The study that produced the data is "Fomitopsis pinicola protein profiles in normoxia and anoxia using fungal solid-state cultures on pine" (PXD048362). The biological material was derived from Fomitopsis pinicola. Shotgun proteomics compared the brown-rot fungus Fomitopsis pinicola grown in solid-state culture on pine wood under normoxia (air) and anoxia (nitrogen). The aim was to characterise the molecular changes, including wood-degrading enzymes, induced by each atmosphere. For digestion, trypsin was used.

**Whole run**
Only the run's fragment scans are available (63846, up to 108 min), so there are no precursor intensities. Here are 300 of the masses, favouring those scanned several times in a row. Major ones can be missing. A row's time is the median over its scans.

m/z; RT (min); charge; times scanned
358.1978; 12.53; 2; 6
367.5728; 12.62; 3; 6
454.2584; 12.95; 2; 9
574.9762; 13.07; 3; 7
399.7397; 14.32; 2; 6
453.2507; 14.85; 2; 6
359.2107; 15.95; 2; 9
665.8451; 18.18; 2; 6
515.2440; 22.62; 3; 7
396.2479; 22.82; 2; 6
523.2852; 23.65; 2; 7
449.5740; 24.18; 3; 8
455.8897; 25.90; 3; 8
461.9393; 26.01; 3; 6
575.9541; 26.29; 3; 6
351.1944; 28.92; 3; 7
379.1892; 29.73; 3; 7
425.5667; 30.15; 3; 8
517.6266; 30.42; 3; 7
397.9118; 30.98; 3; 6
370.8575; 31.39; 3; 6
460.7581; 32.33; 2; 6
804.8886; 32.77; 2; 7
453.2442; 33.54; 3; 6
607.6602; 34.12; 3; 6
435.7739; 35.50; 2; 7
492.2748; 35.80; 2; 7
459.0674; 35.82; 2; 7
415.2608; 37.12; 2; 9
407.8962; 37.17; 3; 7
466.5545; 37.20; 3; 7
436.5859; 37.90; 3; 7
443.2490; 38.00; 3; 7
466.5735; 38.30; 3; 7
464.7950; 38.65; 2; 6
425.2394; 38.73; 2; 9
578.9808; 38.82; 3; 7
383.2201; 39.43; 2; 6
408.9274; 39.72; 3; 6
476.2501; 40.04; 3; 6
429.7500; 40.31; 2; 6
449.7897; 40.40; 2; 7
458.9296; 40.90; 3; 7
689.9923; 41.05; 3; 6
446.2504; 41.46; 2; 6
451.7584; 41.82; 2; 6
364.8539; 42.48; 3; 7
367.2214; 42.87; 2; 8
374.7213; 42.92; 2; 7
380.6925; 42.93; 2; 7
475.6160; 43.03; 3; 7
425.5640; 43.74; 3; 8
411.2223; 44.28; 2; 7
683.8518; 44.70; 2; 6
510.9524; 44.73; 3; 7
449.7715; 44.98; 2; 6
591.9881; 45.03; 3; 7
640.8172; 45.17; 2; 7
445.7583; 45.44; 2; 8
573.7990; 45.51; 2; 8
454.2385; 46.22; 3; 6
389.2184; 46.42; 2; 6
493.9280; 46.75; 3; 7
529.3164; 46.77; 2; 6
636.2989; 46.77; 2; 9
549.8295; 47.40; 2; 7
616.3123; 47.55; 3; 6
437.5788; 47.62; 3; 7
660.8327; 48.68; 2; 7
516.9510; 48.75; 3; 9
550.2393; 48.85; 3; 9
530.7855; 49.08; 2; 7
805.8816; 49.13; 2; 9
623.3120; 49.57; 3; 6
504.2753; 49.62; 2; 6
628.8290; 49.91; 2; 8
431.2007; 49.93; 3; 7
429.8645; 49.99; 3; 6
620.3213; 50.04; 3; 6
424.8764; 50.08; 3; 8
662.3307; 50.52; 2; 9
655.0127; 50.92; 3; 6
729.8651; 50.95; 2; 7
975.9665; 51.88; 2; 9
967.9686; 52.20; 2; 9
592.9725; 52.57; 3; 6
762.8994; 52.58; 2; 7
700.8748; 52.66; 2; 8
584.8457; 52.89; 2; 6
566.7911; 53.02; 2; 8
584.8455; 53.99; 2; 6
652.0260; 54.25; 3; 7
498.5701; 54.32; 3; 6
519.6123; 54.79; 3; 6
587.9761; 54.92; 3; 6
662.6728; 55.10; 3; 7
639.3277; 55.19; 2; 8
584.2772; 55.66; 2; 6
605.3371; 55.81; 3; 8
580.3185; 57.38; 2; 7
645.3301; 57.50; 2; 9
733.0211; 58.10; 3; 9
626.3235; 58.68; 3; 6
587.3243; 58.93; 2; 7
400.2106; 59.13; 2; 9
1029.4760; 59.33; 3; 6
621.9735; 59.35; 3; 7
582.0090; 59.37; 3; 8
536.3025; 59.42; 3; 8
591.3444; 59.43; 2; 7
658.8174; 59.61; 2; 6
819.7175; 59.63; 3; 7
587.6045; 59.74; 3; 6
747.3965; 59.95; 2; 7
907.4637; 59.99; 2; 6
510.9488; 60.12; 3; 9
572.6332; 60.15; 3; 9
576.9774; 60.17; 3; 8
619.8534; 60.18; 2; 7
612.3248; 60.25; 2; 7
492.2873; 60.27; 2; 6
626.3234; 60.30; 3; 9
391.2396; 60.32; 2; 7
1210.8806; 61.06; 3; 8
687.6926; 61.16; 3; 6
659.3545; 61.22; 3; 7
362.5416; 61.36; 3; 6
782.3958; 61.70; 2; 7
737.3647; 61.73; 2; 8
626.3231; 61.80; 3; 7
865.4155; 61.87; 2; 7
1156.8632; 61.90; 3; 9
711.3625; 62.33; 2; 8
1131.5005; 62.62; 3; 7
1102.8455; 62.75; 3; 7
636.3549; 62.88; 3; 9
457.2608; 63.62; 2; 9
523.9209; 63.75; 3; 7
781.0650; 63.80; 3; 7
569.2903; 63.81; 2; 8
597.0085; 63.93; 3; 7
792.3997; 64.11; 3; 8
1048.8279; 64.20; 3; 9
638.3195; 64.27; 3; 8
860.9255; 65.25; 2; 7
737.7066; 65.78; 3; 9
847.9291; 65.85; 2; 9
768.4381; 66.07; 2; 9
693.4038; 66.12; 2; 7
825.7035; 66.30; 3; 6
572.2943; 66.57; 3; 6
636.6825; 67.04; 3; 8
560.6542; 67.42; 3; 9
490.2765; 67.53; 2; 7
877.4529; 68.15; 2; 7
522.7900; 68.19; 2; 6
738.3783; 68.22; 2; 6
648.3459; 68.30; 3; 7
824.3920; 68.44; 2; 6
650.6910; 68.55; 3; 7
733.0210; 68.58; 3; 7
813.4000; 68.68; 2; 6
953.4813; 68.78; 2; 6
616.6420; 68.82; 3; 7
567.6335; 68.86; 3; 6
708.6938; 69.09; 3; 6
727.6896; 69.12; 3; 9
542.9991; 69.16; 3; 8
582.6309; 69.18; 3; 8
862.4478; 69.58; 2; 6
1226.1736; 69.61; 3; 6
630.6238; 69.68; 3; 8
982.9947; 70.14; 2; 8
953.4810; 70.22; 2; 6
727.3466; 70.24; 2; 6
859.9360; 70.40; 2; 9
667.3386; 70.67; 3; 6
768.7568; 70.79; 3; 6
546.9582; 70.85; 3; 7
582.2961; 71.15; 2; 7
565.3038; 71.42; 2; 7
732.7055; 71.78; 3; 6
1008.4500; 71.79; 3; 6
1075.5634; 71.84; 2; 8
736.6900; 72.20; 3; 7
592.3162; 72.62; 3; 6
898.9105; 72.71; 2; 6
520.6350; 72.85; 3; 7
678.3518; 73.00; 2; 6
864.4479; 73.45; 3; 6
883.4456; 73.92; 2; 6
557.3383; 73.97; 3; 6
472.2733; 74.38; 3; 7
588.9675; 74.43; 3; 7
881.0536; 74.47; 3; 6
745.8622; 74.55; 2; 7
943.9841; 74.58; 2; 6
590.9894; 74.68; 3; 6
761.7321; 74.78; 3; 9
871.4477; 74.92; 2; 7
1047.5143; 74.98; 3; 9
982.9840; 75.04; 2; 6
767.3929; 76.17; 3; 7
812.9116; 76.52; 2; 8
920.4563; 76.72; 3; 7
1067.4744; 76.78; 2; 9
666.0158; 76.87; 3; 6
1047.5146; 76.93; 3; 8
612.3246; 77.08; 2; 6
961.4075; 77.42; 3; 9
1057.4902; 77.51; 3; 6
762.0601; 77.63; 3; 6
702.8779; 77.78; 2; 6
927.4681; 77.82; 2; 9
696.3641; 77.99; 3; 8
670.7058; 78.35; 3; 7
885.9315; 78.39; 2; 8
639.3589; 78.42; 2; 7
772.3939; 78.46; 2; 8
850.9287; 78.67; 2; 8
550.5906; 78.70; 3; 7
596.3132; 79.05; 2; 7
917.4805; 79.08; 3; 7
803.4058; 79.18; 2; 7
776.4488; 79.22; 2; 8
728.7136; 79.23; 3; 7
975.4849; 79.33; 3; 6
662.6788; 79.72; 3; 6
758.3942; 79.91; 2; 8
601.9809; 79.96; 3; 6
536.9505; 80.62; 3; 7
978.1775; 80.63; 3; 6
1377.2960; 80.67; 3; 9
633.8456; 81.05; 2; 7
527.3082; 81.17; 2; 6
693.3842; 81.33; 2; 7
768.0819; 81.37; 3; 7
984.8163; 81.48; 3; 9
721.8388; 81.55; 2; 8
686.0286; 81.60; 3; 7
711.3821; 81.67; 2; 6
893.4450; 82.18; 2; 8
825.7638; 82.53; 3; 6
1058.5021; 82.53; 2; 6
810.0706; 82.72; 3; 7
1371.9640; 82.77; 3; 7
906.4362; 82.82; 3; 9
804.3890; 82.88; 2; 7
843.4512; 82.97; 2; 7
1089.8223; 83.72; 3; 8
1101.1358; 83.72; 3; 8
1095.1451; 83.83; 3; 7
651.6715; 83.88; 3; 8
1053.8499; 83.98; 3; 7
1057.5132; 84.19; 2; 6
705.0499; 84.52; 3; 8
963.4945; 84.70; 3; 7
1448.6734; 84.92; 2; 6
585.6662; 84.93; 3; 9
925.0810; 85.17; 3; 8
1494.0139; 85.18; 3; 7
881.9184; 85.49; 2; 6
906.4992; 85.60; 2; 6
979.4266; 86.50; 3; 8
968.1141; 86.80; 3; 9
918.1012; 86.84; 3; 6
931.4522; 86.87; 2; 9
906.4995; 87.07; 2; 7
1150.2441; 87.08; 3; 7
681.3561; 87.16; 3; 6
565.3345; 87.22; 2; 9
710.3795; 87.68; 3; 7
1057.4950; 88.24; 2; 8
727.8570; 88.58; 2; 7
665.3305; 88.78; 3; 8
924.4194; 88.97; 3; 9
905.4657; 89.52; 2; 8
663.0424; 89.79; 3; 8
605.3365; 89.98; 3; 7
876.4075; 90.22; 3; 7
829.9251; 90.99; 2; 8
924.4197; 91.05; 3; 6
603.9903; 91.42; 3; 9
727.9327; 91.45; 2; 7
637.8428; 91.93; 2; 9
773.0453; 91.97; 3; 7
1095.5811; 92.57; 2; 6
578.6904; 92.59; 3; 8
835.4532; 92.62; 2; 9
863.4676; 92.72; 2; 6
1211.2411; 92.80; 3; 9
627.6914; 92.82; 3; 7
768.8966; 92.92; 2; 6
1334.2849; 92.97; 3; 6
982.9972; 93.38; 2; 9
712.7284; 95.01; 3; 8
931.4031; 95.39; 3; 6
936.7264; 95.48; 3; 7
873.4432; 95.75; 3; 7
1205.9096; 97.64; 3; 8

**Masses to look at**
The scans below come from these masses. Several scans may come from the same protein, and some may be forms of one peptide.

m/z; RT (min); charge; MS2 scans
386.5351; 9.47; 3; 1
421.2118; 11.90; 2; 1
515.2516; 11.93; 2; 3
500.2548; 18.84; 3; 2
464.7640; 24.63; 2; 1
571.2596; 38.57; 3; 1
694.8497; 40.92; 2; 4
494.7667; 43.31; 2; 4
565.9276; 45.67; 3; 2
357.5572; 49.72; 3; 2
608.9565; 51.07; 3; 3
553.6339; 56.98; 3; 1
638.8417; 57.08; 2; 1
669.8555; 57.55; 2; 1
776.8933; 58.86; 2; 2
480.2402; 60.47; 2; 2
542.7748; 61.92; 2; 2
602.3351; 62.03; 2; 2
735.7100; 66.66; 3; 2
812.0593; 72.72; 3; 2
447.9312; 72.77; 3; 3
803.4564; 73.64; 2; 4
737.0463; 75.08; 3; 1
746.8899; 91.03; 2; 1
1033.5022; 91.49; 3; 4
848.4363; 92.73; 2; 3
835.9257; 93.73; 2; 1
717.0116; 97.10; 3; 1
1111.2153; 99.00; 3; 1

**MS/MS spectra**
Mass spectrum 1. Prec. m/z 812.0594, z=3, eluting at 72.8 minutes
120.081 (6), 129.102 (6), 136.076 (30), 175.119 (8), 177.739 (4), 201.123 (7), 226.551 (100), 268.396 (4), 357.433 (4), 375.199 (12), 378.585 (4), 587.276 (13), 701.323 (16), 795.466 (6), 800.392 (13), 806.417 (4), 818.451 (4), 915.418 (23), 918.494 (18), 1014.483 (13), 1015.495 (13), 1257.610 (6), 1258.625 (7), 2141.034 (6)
Peak annotations: none made
Top hit: unidentified

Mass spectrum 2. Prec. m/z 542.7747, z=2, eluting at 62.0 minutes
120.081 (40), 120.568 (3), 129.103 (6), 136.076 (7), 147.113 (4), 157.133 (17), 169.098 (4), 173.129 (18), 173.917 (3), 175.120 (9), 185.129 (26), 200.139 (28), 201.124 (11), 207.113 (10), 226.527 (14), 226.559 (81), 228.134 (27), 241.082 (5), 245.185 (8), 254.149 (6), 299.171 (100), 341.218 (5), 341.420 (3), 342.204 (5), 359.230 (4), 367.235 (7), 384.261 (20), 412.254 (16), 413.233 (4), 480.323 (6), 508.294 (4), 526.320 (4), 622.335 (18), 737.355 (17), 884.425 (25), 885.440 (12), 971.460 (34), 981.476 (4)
Peak annotations: 120.08 -> imm(F), 971.46 -> y8, 884.43 -> y7, 173.13 -> a2, 622.34 -> y5, 737.36 -> y6, 201.12 -> b2, 175.12 -> y1, 508.29 -> y4
Top hit: ISFDNSVFR - 99%

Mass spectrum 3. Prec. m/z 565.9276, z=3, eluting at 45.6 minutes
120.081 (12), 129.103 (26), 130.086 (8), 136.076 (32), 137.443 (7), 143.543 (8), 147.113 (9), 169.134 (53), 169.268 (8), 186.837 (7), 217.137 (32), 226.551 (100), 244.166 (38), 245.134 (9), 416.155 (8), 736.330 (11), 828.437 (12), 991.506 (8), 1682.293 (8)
Peak annotations: 244.17 -> y2, 136.08 -> imm(Y), 217.14 -> a2, 129.10 -> y1-H2O, 828.44 -> y7, 245.13 -> b2, 147.11 -> y1, 991.51 -> y8, 130.09 -> y1-NH3
Top hit: LMEDDTYNGYHIPK - 90%

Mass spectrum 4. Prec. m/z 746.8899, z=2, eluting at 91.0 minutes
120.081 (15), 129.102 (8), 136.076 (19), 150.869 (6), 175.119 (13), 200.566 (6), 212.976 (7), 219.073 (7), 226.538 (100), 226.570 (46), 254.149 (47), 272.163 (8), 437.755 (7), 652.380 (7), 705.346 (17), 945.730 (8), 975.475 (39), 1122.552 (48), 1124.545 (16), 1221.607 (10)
Peak annotations: 1122.55 -> y9, 254.15 -> b3-H2O, 975.48 -> y8, 705.35 -> y5, 120.08 -> imm(F), 175.12 -> y1, 1221.61 -> y10, 272.16 -> b3
Top hit: GTLVFGNVWNMVR - 65%; alternatively GTIVFGNVWNMVR - 25%

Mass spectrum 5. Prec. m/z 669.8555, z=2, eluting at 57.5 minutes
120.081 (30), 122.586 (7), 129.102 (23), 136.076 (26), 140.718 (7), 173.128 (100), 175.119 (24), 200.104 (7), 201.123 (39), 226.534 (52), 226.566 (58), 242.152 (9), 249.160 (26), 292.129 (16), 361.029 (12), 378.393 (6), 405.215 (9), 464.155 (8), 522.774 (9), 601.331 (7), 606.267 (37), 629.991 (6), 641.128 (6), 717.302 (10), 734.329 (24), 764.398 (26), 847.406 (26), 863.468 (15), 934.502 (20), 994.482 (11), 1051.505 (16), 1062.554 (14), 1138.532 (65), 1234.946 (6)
Peak annotations: 136.08 -> imm(Y), 764.40 -> y6, 249.16 -> a2, 175.12 -> y1, 934.50 -> y8, 863.47 -> y7, 1062.55 -> y9, 405.22 -> b3, 522.77 -> y9-H2O++, 601.33 -> y5
Top hit: YLQAVYSLPER - 99%
Another precursor seems to contribute: TVSGFLQGMQDR (2+), giving 201.12 -> b2, 606.27 -> y5, 734.33 -> y6, 847.41 -> y7, 994.48 -> y8, 1051.51 -> y9, 1138.53 -> y10

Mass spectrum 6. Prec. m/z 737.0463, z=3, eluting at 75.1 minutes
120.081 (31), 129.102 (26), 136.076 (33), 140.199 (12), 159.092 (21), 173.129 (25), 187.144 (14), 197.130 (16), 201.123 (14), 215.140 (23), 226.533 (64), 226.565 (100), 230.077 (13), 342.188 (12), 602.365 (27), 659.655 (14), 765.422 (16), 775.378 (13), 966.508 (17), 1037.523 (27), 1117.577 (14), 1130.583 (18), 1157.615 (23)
Peak annotations: 136.08 -> imm(Y), 1037.52 -> y10, 602.37 -> y6, 173.13 -> a2, 966.51 -> y9, 765.42 -> y7, 201.12 -> b2
Top hit: LSPLADQGGYAVASNYGSLVAR - 60%

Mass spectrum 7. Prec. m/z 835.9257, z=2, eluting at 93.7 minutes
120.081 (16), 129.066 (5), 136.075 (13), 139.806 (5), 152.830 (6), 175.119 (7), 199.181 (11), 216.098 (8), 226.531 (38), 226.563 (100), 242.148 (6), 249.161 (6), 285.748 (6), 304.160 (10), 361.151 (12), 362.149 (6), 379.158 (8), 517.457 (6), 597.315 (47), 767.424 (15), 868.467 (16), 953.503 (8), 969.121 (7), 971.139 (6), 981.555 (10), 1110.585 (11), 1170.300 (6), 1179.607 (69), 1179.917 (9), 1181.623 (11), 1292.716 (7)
Peak annotations: 1179.61 -> y9, 120.08 -> imm(F), 136.08 -> imm(Y), 361.15 -> b3-H2O, 304.16 -> y2, 953.50 -> y7, 379.16 -> b3, 175.12 -> y1
Top hit: YSQLPEFILFEER - 90%
Another precursor seems to contribute: LLGEFELTGIPPMPR (2+), giving 597.32 -> y5, 767.42 -> y7, 868.47 -> y8, 981.56 -> y9

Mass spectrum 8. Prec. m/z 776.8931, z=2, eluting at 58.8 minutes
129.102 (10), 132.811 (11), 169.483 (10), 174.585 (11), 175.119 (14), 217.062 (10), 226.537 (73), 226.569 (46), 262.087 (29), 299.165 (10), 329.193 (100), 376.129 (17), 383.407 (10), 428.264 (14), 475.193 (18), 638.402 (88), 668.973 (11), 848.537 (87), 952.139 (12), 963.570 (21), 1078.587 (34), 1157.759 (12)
Peak annotations: 329.19 -> y3, 638.40 -> y6, 848.54 -> y8, 1078.59 -> y10, 262.09 -> b2, 963.57 -> y9, 475.19 -> b4, 376.13 -> b3, 175.12 -> y1, 428.26 -> y4
Top hit: M[Oxidation]NNVDDPIPIVPGR - 99%

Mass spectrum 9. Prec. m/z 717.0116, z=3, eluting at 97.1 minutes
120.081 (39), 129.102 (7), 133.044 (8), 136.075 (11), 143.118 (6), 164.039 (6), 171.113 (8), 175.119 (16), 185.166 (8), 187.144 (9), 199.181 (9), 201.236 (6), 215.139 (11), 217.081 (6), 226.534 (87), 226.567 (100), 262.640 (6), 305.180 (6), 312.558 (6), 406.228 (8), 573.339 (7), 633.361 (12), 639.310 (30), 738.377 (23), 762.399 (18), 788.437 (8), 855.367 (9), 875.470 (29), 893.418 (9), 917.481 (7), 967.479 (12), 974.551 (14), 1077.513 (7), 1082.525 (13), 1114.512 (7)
Peak annotations: 120.08 -> imm(F), 639.31 -> y5, 738.38 -> y6, 175.12 -> y1, 1082.53 -> y9, 967.48 -> y8, 855.37 -> b8, 129.10 -> a2
Top hit: VGNPDWADLVDTQVTDFTR - 90%

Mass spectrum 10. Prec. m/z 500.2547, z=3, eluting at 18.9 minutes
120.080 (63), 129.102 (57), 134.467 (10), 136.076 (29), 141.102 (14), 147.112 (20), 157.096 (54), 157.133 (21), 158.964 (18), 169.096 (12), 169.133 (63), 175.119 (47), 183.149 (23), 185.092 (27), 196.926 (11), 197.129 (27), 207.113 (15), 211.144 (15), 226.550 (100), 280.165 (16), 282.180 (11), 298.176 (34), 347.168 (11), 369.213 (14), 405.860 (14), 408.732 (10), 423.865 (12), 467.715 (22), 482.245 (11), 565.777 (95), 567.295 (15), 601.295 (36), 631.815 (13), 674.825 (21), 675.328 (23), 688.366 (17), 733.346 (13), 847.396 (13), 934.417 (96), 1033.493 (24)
Peak annotations: 934.42 -> y8, 565.78 -> y10++, 169.13 -> internal PV-CO, 157.10 -> a2, 175.12 -> y1, 601.30 -> y11++, 298.18 -> b3, 185.09 -> b2, 197.13 -> internal PV, 1033.49 -> y9, 183.15 -> internal PL-CO, 467.72 -> y8++, 280.17 -> b3-H2O, 211.14 -> internal PL, 369.21 -> b4, 141.10 -> internal AP-CO, 847.40 -> y7, 733.35 -> y6, 169.10 -> internal AP, 347.17 -> y3, 282.18 -> internal PLA
Top hit: SPLAPVSNEEKGDR - 99%

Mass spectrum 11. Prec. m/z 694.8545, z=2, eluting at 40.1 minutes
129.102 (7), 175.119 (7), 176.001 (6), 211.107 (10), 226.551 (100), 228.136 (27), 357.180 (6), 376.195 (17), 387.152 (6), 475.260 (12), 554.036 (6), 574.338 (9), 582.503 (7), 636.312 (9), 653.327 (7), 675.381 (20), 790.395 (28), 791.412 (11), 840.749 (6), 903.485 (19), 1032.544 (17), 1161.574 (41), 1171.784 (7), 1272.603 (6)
Peak annotations: 1161.57 -> y11, 790.40 -> y8, 228.14 -> b2, 675.38 -> y7, 903.49 -> y9, 1032.54 -> y10, 376.20 -> y4, 475.26 -> y5, 211.11 -> b2-NH3, 574.34 -> y6, 636.31 -> y12-H2O++, 175.12 -> y1, 1272.60 -> y12-NH3, 357.18 -> b3, 387.15 -> internal QEE
Top hit: VQEEIDTVVGSGR - 99%

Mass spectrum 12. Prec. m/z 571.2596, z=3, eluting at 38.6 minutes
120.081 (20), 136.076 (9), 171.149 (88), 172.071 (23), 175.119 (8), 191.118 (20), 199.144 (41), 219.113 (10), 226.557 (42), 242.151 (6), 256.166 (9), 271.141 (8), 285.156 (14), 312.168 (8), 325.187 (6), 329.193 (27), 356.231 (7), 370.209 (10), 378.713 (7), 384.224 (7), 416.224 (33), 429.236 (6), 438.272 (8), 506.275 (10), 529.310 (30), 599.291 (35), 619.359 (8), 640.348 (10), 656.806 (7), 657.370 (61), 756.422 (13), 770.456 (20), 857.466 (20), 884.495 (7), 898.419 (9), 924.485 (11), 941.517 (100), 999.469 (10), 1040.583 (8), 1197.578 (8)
Peak annotations: 657.37 -> y5, 329.19 -> y5++, 640.35 -> y5-NH3, 136.08 -> imm(Y)
Top hit: LM[Oxidation]EDDTYNGYHIPK - 60%
Another precursor seems to contribute: VVGNIQLSPGR (2+), giving 175.12 -> y1, 199.14 -> b2, 256.17 -> b3, 370.21 -> b4, 416.22 -> y4, 529.31 -> y5, 770.46 -> y7, 884.50 -> y8, 941.52 -> y9, 1040.58 -> y10

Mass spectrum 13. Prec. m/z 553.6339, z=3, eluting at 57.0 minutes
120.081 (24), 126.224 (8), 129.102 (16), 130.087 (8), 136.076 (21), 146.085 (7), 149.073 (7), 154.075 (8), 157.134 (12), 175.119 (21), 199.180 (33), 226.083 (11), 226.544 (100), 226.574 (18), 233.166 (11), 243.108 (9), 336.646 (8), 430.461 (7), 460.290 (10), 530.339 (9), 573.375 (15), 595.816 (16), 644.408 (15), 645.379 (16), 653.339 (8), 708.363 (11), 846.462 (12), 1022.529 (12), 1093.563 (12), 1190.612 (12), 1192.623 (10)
Peak annotations: 199.18 -> a2, 136.08 -> imm(Y), 175.12 -> y1, 595.82 -> y10++, 645.38 -> y5, 1022.53 -> y8, 1190.61 -> y10, 1093.56 -> y9, 708.36 -> y12-NH3++, 530.34 -> y4
Top hit: LLQNPADYVDNLKR - 90%

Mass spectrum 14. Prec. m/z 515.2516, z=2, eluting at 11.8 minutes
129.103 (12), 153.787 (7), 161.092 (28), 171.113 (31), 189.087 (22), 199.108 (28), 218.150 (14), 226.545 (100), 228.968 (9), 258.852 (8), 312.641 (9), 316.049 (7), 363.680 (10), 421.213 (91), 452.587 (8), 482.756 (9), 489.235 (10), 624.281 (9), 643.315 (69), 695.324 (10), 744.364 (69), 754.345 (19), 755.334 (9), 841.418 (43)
Peak annotations: 421.21 -> y9++, 643.32 -> y7, 744.36 -> y8, 841.42 -> y9, 171.11 -> internal PT-CO, 199.11 -> internal PT, 161.09 -> a2, 189.09 -> b2, 218.15 -> y2, 129.10 -> y1-H2O, 363.68 -> y8-H2O++
Top hit: TSPTGGSSHAK - 90%

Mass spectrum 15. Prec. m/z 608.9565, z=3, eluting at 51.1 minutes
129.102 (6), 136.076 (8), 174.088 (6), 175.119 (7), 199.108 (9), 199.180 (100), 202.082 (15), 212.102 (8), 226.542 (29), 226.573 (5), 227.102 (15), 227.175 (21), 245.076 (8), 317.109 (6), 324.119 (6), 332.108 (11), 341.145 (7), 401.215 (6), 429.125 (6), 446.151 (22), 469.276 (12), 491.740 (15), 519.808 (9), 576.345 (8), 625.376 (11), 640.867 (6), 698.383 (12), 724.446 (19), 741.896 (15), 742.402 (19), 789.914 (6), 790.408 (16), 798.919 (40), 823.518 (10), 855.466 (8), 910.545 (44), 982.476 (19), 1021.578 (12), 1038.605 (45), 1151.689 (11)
Peak annotations: none made
Top hit: no peptide assigned

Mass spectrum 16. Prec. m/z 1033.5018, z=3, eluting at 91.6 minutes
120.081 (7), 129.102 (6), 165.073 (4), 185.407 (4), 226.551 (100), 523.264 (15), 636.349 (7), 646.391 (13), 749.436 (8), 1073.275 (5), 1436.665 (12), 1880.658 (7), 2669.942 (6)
Peak annotations: 523.26 -> y5, 646.39 -> b6, 1436.67 -> y13, 749.44 -> y7, 120.08 -> imm(F), 636.35 -> y6
Top hit: KVTAFVPNDGC[Carbamidomethyl]LNFVDDNDEVLISGFGR - 60%

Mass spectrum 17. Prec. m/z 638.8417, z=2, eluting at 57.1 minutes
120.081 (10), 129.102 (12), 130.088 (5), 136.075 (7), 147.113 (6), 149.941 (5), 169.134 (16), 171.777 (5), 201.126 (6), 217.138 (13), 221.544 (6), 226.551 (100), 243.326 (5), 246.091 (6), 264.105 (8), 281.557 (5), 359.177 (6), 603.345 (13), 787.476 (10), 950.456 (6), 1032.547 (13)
Peak annotations: 1032.55 -> y10, 217.14 -> a2, 603.35 -> y6, 129.10 -> y1-H2O, 787.48 -> y8, 147.11 -> y1, 359.18 -> b3, 130.09 -> y1-NH3
Top hit: LMNMALGVNSVK - 90%

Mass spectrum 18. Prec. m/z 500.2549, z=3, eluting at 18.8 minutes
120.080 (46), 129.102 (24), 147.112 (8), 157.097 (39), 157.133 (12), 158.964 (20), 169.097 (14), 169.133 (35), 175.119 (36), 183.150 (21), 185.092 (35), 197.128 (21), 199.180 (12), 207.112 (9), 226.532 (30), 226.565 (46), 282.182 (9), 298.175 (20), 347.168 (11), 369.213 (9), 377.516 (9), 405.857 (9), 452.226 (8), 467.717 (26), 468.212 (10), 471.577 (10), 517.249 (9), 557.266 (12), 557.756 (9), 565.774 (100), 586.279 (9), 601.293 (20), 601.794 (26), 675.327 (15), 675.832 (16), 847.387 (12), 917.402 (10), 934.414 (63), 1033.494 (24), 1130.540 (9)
Same precursor as scan 10 and at about the same time. The peaks in common include scan 10's y1, y3, y7, y8, y8++, y9, y10++ and y11++.
Peak annotations: 565.77 -> y10++, 934.41 -> y8, 157.10 -> a2, 175.12 -> y1, 169.13 -> internal PV-CO, 185.09 -> b2, 467.72 -> y8++, 601.79 -> y11++ iso1, 1033.49 -> y9, 197.13 -> internal PV, 601.29 -> y11++, 298.18 -> b3, 169.10 -> internal AP, 847.39 -> y7, 557.27 -> y10-NH3++, 347.17 -> y3, 917.40 -> y8-NH3, 1130.54 -> y10, 282.18 -> internal PLA, 517.25 -> y9++, 369.21 -> b4
Top hit: SPLAPVSNEEKGDR - 99%

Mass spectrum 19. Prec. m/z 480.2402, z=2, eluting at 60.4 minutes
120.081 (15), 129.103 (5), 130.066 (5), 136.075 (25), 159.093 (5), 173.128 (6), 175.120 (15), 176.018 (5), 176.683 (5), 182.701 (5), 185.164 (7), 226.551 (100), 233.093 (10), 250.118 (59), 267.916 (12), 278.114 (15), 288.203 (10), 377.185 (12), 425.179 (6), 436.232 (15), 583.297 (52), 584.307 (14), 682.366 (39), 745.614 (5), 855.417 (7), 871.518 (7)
Peak annotations: 250.12 -> a2, 583.30 -> y5, 682.37 -> y6, 136.08 -> imm(Y), 175.12 -> y1, 120.08 -> imm(F), 278.11 -> b2, 436.23 -> y4, 377.19 -> b3
Top hit: NYVFGFGR - 98%

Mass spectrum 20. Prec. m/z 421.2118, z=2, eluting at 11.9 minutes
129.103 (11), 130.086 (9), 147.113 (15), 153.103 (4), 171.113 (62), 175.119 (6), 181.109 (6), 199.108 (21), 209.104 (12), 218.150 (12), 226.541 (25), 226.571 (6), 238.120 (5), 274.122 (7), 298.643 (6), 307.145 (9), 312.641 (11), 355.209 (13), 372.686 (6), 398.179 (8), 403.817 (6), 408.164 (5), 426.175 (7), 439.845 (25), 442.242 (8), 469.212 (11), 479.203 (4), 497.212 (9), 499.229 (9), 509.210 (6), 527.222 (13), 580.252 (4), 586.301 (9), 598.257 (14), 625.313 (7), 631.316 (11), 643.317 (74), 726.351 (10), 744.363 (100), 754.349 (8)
Compared with scan 14, the neutral mass is about 188.08 Da lighter. Shared peaks include scan 14's y2, y7 and y8.
Peak annotations: 744.36 -> y8, 643.32 -> y7, 171.11 -> a2, 199.11 -> b2, 147.11 -> y1, 355.21 -> y3, 209.10 -> internal HA, 218.15 -> y2, 129.10 -> y1-H2O, 312.64 -> b7++, 726.35 -> y8-H2O, 586.30 -> y6, 130.09 -> y1-NH3, 442.24 -> y4, 625.31 -> y7-H2O, 181.11 -> internal HA-CO, 372.69 -> y8++, 238.12 -> b3-H2O
Top hit: PTGGSSHAK - 99%

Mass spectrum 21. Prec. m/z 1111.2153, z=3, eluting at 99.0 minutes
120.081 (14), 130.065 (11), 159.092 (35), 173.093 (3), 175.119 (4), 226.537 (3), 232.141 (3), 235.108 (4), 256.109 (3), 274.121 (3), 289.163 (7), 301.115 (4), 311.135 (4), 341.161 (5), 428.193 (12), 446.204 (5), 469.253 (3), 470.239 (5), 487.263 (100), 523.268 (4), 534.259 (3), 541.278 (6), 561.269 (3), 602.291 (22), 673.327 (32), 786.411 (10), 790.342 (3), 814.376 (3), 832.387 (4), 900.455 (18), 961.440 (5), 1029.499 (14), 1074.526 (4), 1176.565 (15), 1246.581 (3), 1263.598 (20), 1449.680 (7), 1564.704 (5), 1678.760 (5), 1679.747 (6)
Peak annotations: none made
Top hit: not identified

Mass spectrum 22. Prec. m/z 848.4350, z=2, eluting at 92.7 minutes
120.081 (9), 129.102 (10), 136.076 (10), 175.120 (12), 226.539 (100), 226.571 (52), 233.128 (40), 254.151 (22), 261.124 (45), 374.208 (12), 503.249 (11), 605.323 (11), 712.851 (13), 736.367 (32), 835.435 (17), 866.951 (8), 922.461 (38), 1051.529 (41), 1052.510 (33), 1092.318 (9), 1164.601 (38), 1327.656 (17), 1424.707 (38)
Peak annotations: 261.12 -> internal PY, 1051.53 -> y9, 233.13 -> internal PY-CO, 1164.60 -> y10, 1424.71 -> y12, 922.46 -> y8, 736.37 -> y6, 254.15 -> b3-H2O, 1327.66 -> y11, 835.44 -> y7, 712.85 -> y12++, 374.21 -> internal LPY, 175.12 -> y1, 503.25 -> internal PYLE, 605.32 -> y5, 136.08 -> imm(Y)
Top hit: ASLPYLESVMSETLR - 99%

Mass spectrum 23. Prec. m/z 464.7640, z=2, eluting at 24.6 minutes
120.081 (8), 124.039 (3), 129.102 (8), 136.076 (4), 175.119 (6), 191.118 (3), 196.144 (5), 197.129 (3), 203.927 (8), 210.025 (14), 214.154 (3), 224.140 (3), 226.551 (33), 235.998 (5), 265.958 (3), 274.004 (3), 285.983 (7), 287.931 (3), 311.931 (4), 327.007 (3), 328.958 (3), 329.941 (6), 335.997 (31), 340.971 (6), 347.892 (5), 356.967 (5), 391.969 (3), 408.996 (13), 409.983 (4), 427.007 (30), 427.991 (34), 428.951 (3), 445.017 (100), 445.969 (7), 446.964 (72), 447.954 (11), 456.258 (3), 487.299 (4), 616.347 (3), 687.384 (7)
Peak annotations: 687.38 -> y6, 175.12 -> y1, 487.30 -> y4, 214.15 -> a2, 456.26 -> prec-NH3++, 224.14 -> b2-H2O, 616.35 -> y5
Top hit: QLAEALQR - 75%

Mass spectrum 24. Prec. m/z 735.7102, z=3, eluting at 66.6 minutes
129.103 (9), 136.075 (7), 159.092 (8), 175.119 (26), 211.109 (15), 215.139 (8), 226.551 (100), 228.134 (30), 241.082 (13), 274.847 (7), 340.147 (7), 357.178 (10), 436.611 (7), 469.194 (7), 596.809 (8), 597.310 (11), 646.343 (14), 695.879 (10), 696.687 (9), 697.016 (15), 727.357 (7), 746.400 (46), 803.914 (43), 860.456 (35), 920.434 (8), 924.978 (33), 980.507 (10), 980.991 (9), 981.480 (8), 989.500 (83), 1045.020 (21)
Compared with scan 11, the neutral mass is about 816.41 Da heavier. Shared peaks include that scan's b2, b3 and y1.
Peak annotations: 989.50 -> y18++, 746.40 -> y14++, 803.91 -> y15++, 860.46 -> y16++, 924.98 -> y17++, 228.13 -> b2, 175.12 -> y1, 1045.02 -> y19-NH3++, 211.11 -> b2-NH3, 646.34 -> y12++, 597.31 -> y11++ iso1, 695.88 -> y13++, 357.18 -> b3, 980.99 -> y18-NH3++, 596.81 -> y11++, 469.19 -> b4-NH3
Top hit: VQEEIDTVVGSGRLPTFSDR - 90%

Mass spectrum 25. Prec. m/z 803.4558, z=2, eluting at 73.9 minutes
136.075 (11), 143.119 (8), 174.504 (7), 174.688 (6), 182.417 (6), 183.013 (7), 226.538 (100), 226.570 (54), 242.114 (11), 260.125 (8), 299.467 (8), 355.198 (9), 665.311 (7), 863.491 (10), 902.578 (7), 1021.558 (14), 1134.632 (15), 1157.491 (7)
Peak annotations: 1134.63 -> y11, 1021.56 -> y10, 242.11 -> b3-H2O, 863.49 -> y8, 355.20 -> b4-H2O, 260.13 -> b3
Top hit: TASIVLSATQSIISSK - 90%

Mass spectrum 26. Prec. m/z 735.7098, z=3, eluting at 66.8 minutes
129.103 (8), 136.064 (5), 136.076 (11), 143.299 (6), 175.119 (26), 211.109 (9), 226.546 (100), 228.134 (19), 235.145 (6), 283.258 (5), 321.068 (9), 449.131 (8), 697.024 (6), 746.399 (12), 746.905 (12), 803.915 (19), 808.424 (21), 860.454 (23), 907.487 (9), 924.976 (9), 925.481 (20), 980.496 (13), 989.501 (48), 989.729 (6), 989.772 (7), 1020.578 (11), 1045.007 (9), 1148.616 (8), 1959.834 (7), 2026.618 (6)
The same precursor as scan 24 and at about the same time. Recurring here: scan 24's b2, y1, y14++, y15++, y16++, y17++ and y18++.
Peak annotations: 989.50 -> y18++, 175.12 -> y1, 860.45 -> y16++, 925.48 -> y17++ iso1, 803.92 -> y15++, 228.13 -> b2, 980.50 -> y18-H2O++, 746.91 -> y14++ iso1, 746.40 -> y14++, 1045.01 -> y19-NH3++, 924.98 -> y17++, 211.11 -> b2-NH3
Top hit: VQEEIDTVVGSGRLPTFSDR - 90%

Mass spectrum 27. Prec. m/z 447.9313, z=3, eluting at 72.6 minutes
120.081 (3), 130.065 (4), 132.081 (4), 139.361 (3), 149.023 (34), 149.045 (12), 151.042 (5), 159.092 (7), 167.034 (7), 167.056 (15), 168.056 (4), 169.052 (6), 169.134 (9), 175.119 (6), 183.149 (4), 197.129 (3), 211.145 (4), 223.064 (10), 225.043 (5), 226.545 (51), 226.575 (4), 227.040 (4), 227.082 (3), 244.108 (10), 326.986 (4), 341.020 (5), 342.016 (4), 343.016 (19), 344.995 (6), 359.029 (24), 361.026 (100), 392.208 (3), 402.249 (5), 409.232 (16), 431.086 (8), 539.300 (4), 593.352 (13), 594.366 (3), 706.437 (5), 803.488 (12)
Peak annotations: 409.23 -> y3, 593.35 -> y5, 803.49 -> y7, 244.11 -> b2, 159.09 -> imm(W), 175.12 -> y1, 706.44 -> y6, 402.25 -> y7++, 539.30 -> b5, 392.21 -> y3-NH3
Top hit: WGVPVPLALPHR - 99%

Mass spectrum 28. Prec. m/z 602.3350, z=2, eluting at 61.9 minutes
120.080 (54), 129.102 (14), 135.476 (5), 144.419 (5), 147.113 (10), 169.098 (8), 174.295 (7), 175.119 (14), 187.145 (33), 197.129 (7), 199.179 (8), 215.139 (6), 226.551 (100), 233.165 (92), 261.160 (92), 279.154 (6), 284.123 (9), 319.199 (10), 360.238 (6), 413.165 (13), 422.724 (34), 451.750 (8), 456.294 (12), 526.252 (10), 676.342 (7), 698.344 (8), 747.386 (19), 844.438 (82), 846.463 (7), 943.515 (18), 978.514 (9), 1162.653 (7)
Peak annotations: 233.17 -> a2, 261.16 -> b2, 844.44 -> y8, 120.08 -> imm(F), 422.72 -> y8++, 187.15 -> internal LT-CO, 747.39 -> y7, 943.52 -> y9, 129.10 -> y1-H2O, 413.17 -> internal PADE, 147.11 -> y1, 526.25 -> internal PADEL, 319.20 -> y3, 284.12 -> internal PAD, 169.10 -> internal PA, 197.13 -> internal VP, 676.34 -> y6, 215.14 -> internal LT
Top hit: FLVPADELTAK - 99%

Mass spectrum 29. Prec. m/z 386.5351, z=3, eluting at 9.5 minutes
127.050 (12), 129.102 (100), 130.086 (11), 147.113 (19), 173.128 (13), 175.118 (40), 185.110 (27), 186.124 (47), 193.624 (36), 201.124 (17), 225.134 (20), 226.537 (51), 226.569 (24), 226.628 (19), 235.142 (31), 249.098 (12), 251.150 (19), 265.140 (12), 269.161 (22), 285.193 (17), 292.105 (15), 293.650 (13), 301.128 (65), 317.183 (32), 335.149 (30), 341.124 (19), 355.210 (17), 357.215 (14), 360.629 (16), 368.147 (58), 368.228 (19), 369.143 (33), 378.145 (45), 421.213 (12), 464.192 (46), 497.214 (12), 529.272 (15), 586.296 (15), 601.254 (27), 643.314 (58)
Relative to scan 14, the neutral mass is about 128.09 Da heavier. The peaks in common include scan 14's y7 and y9++. Moved by the same mass: that scan's b2 to 317.18 (b3 here).
Peak annotations: 129.10 -> y1-H2O, 643.31 -> y7, 317.18 -> b3, 147.11 -> y1, 201.12 -> y2-NH3, 355.21 -> y3, 529.27 -> y5, 586.30 -> y6, 293.65 -> y6++, 265.14 -> y5++, 421.21 -> y9++, 130.09 -> y1-NH3
Top hit: KTSPTGGSSHAK - 99%

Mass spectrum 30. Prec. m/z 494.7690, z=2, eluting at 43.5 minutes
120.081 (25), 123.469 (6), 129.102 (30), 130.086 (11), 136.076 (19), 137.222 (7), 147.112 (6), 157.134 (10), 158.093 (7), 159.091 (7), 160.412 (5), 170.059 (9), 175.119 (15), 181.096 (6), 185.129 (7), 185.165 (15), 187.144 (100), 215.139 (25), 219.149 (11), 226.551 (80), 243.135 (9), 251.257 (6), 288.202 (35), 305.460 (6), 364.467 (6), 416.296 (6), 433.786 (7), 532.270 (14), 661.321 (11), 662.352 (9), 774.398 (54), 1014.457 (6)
Peak annotations: 187.14 -> a2, 774.40 -> y6, 288.20 -> y2, 215.14 -> b2, 175.12 -> y1, 532.27 -> y4, 661.32 -> y5, 243.14 -> internal LE, 158.09 -> y1-NH3
Top hit: TILEEDLR - 90%

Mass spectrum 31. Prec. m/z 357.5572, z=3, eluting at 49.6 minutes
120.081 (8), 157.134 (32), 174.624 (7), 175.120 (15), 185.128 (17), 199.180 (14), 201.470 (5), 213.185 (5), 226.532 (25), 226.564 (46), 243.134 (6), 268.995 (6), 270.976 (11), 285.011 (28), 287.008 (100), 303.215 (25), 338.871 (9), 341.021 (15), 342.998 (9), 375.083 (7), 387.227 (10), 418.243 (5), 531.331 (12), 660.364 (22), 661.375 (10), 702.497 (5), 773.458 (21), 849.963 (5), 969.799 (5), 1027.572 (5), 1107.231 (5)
Peak annotations: 157.13 -> a2, 303.22 -> y2, 660.36 -> y5, 773.46 -> y6, 185.13 -> b2, 175.12 -> y1, 531.33 -> y4, 387.23 -> y6++, 418.24 -> y3
Top hit: LALLELDKR - 99%

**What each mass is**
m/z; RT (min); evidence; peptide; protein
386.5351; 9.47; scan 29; KTSPTGGSSHAK; 40S ribosomal protein S23 (A0A165SCQ0)
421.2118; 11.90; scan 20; PTGGSSHAK; 40S ribosomal protein S23 (A0A165SCQ0)
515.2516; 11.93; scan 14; TSPTGGSSHAK; 40S ribosomal protein S23 (A0A165SCQ0)
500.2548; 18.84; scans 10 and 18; SPLAPVSNEEKGDR; Endonuclease (S8EQW9)
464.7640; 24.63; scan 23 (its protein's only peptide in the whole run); QLAEALQR (uncertain); Tuberous sclerosis 1 (S8ETP4), if the peptide is right (rests on one peptide)
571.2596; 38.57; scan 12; LM[Oxidation]EDDTYNGYHIPK (uncertain); Cytochrome P450 (S8EKV0), if the peptide is right
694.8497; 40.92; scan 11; VQEEIDTVVGSGR; Cytochrome P450 (S8EKV0)
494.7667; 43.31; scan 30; TILEEDLR; Pep3/Vps18/deep orange domain-containing protein (S8EKX3)
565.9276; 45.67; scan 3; LMEDDTYNGYHIPK; Cytochrome P450 (S8EKV0)
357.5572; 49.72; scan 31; LALLELDKR; Actin cytoskeleton organization protein (S8E167)
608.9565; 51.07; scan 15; unknown; -
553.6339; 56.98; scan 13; LLQNPADYVDNLKR; Cytochrome P450 (S8EKV0)
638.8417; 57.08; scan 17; LMNMALGVNSVK; Cytochrome P450 (S8EKV0)
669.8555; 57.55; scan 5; YLQAVYSLPER; Pep3/Vps18/deep orange domain-containing protein (S8EKX3)
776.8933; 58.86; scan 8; M[Oxidation]NNVDDPIPIVPGR; Fungal lipase-type domain-containing protein (S8EM74)
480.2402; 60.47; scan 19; NYVFGFGR; Cytochrome P450 (S8EKV0)
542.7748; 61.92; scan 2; ISFDNSVFR; Cytochrome P450 (S8EKV0)
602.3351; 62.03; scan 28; FLVPADELTAK; Cytochrome P450 (S8EKV0)
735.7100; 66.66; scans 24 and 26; VQEEIDTVVGSGRLPTFSDR; Cytochrome P450 (S8EKV0)
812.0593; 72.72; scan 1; unknown; -
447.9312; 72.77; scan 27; WGVPVPLALPHR; Cytochrome P450 (S8EKV0)
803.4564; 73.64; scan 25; TASIVLSATQSIISSK; Fungal lipase-type domain-containing protein (S8EM74)
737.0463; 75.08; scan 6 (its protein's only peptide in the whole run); LSPLADQGGYAVASNYGSLVAR (uncertain); Man(5)GlcNAc(2)-PP-dolichol translocation protein RFT1 (A0A165LDG1), if the peptide is right (rests on one peptide)
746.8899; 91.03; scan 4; GTLVFGNVWNMVR (I or L uncertain); Cytochrome P450 (S8EKV0)
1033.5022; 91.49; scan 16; KVTAFVPNDGC[Carbamidomethyl]LNFVDDNDEVLISGFGR (uncertain); 40S ribosomal protein S23 (A0A165SCQ0), if the peptide is right
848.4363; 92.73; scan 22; ASLPYLESVMSETLR; Cytochrome P450 (S8EKV0)
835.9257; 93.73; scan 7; YSQLPEFILFEER; Actin cytoskeleton organization protein (S8E167)
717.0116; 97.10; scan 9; VGNPDWADLVDTQVTDFTR; Fungal lipase-type domain-containing protein (S8EM74)
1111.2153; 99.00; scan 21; unknown; -

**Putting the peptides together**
- Scans 2, 3, 4, 11, 13, 17, 19, 22, 24, 26, 27 and 28: 11 peptides of Cytochrome P450 (FOMPIDRAFT_1112479, S8EKV0, Fomitopsis schrenkii). These scans cover residues 128-139, 156-169, 334-407, 423-433, 439-446 and 487-495 of its 523 residues. Scan 12 may belong here too.
- Scans 5 and 30: 2 peptides of Pep3/Vps18/deep orange domain-containing protein (FOMPIDRAFT_1058332, S8EKX3, Fomitopsis schrenkii). These scans cover residues 206-216 and 548-555 of its 1087 residues.
- Scans 7 and 31: 2 peptides of Actin cytoskeleton organization protein (FOMPIDRAFT_1031393, S8E167, Fomitopsis schrenkii). These scans cover residues 303-311 and 557-569 of its 936 residues.
- Scans 8, 9 and 25: 3 peptides of Fungal lipase-type domain-containing protein (FOMPIDRAFT_1021547, S8EM74, Fomitopsis schrenkii). These scans cover residues 163-178 and 222-254 of its 320 residues.
- Scans 14, 20 and 29: 3 peptides of 40S ribosomal protein S23 (DAEQUDRAFT_723897, A0A165SCQ0, Daedalea quercina). These scans cover residues 39-50 of its 145 residues. Scan 16 may belong here too.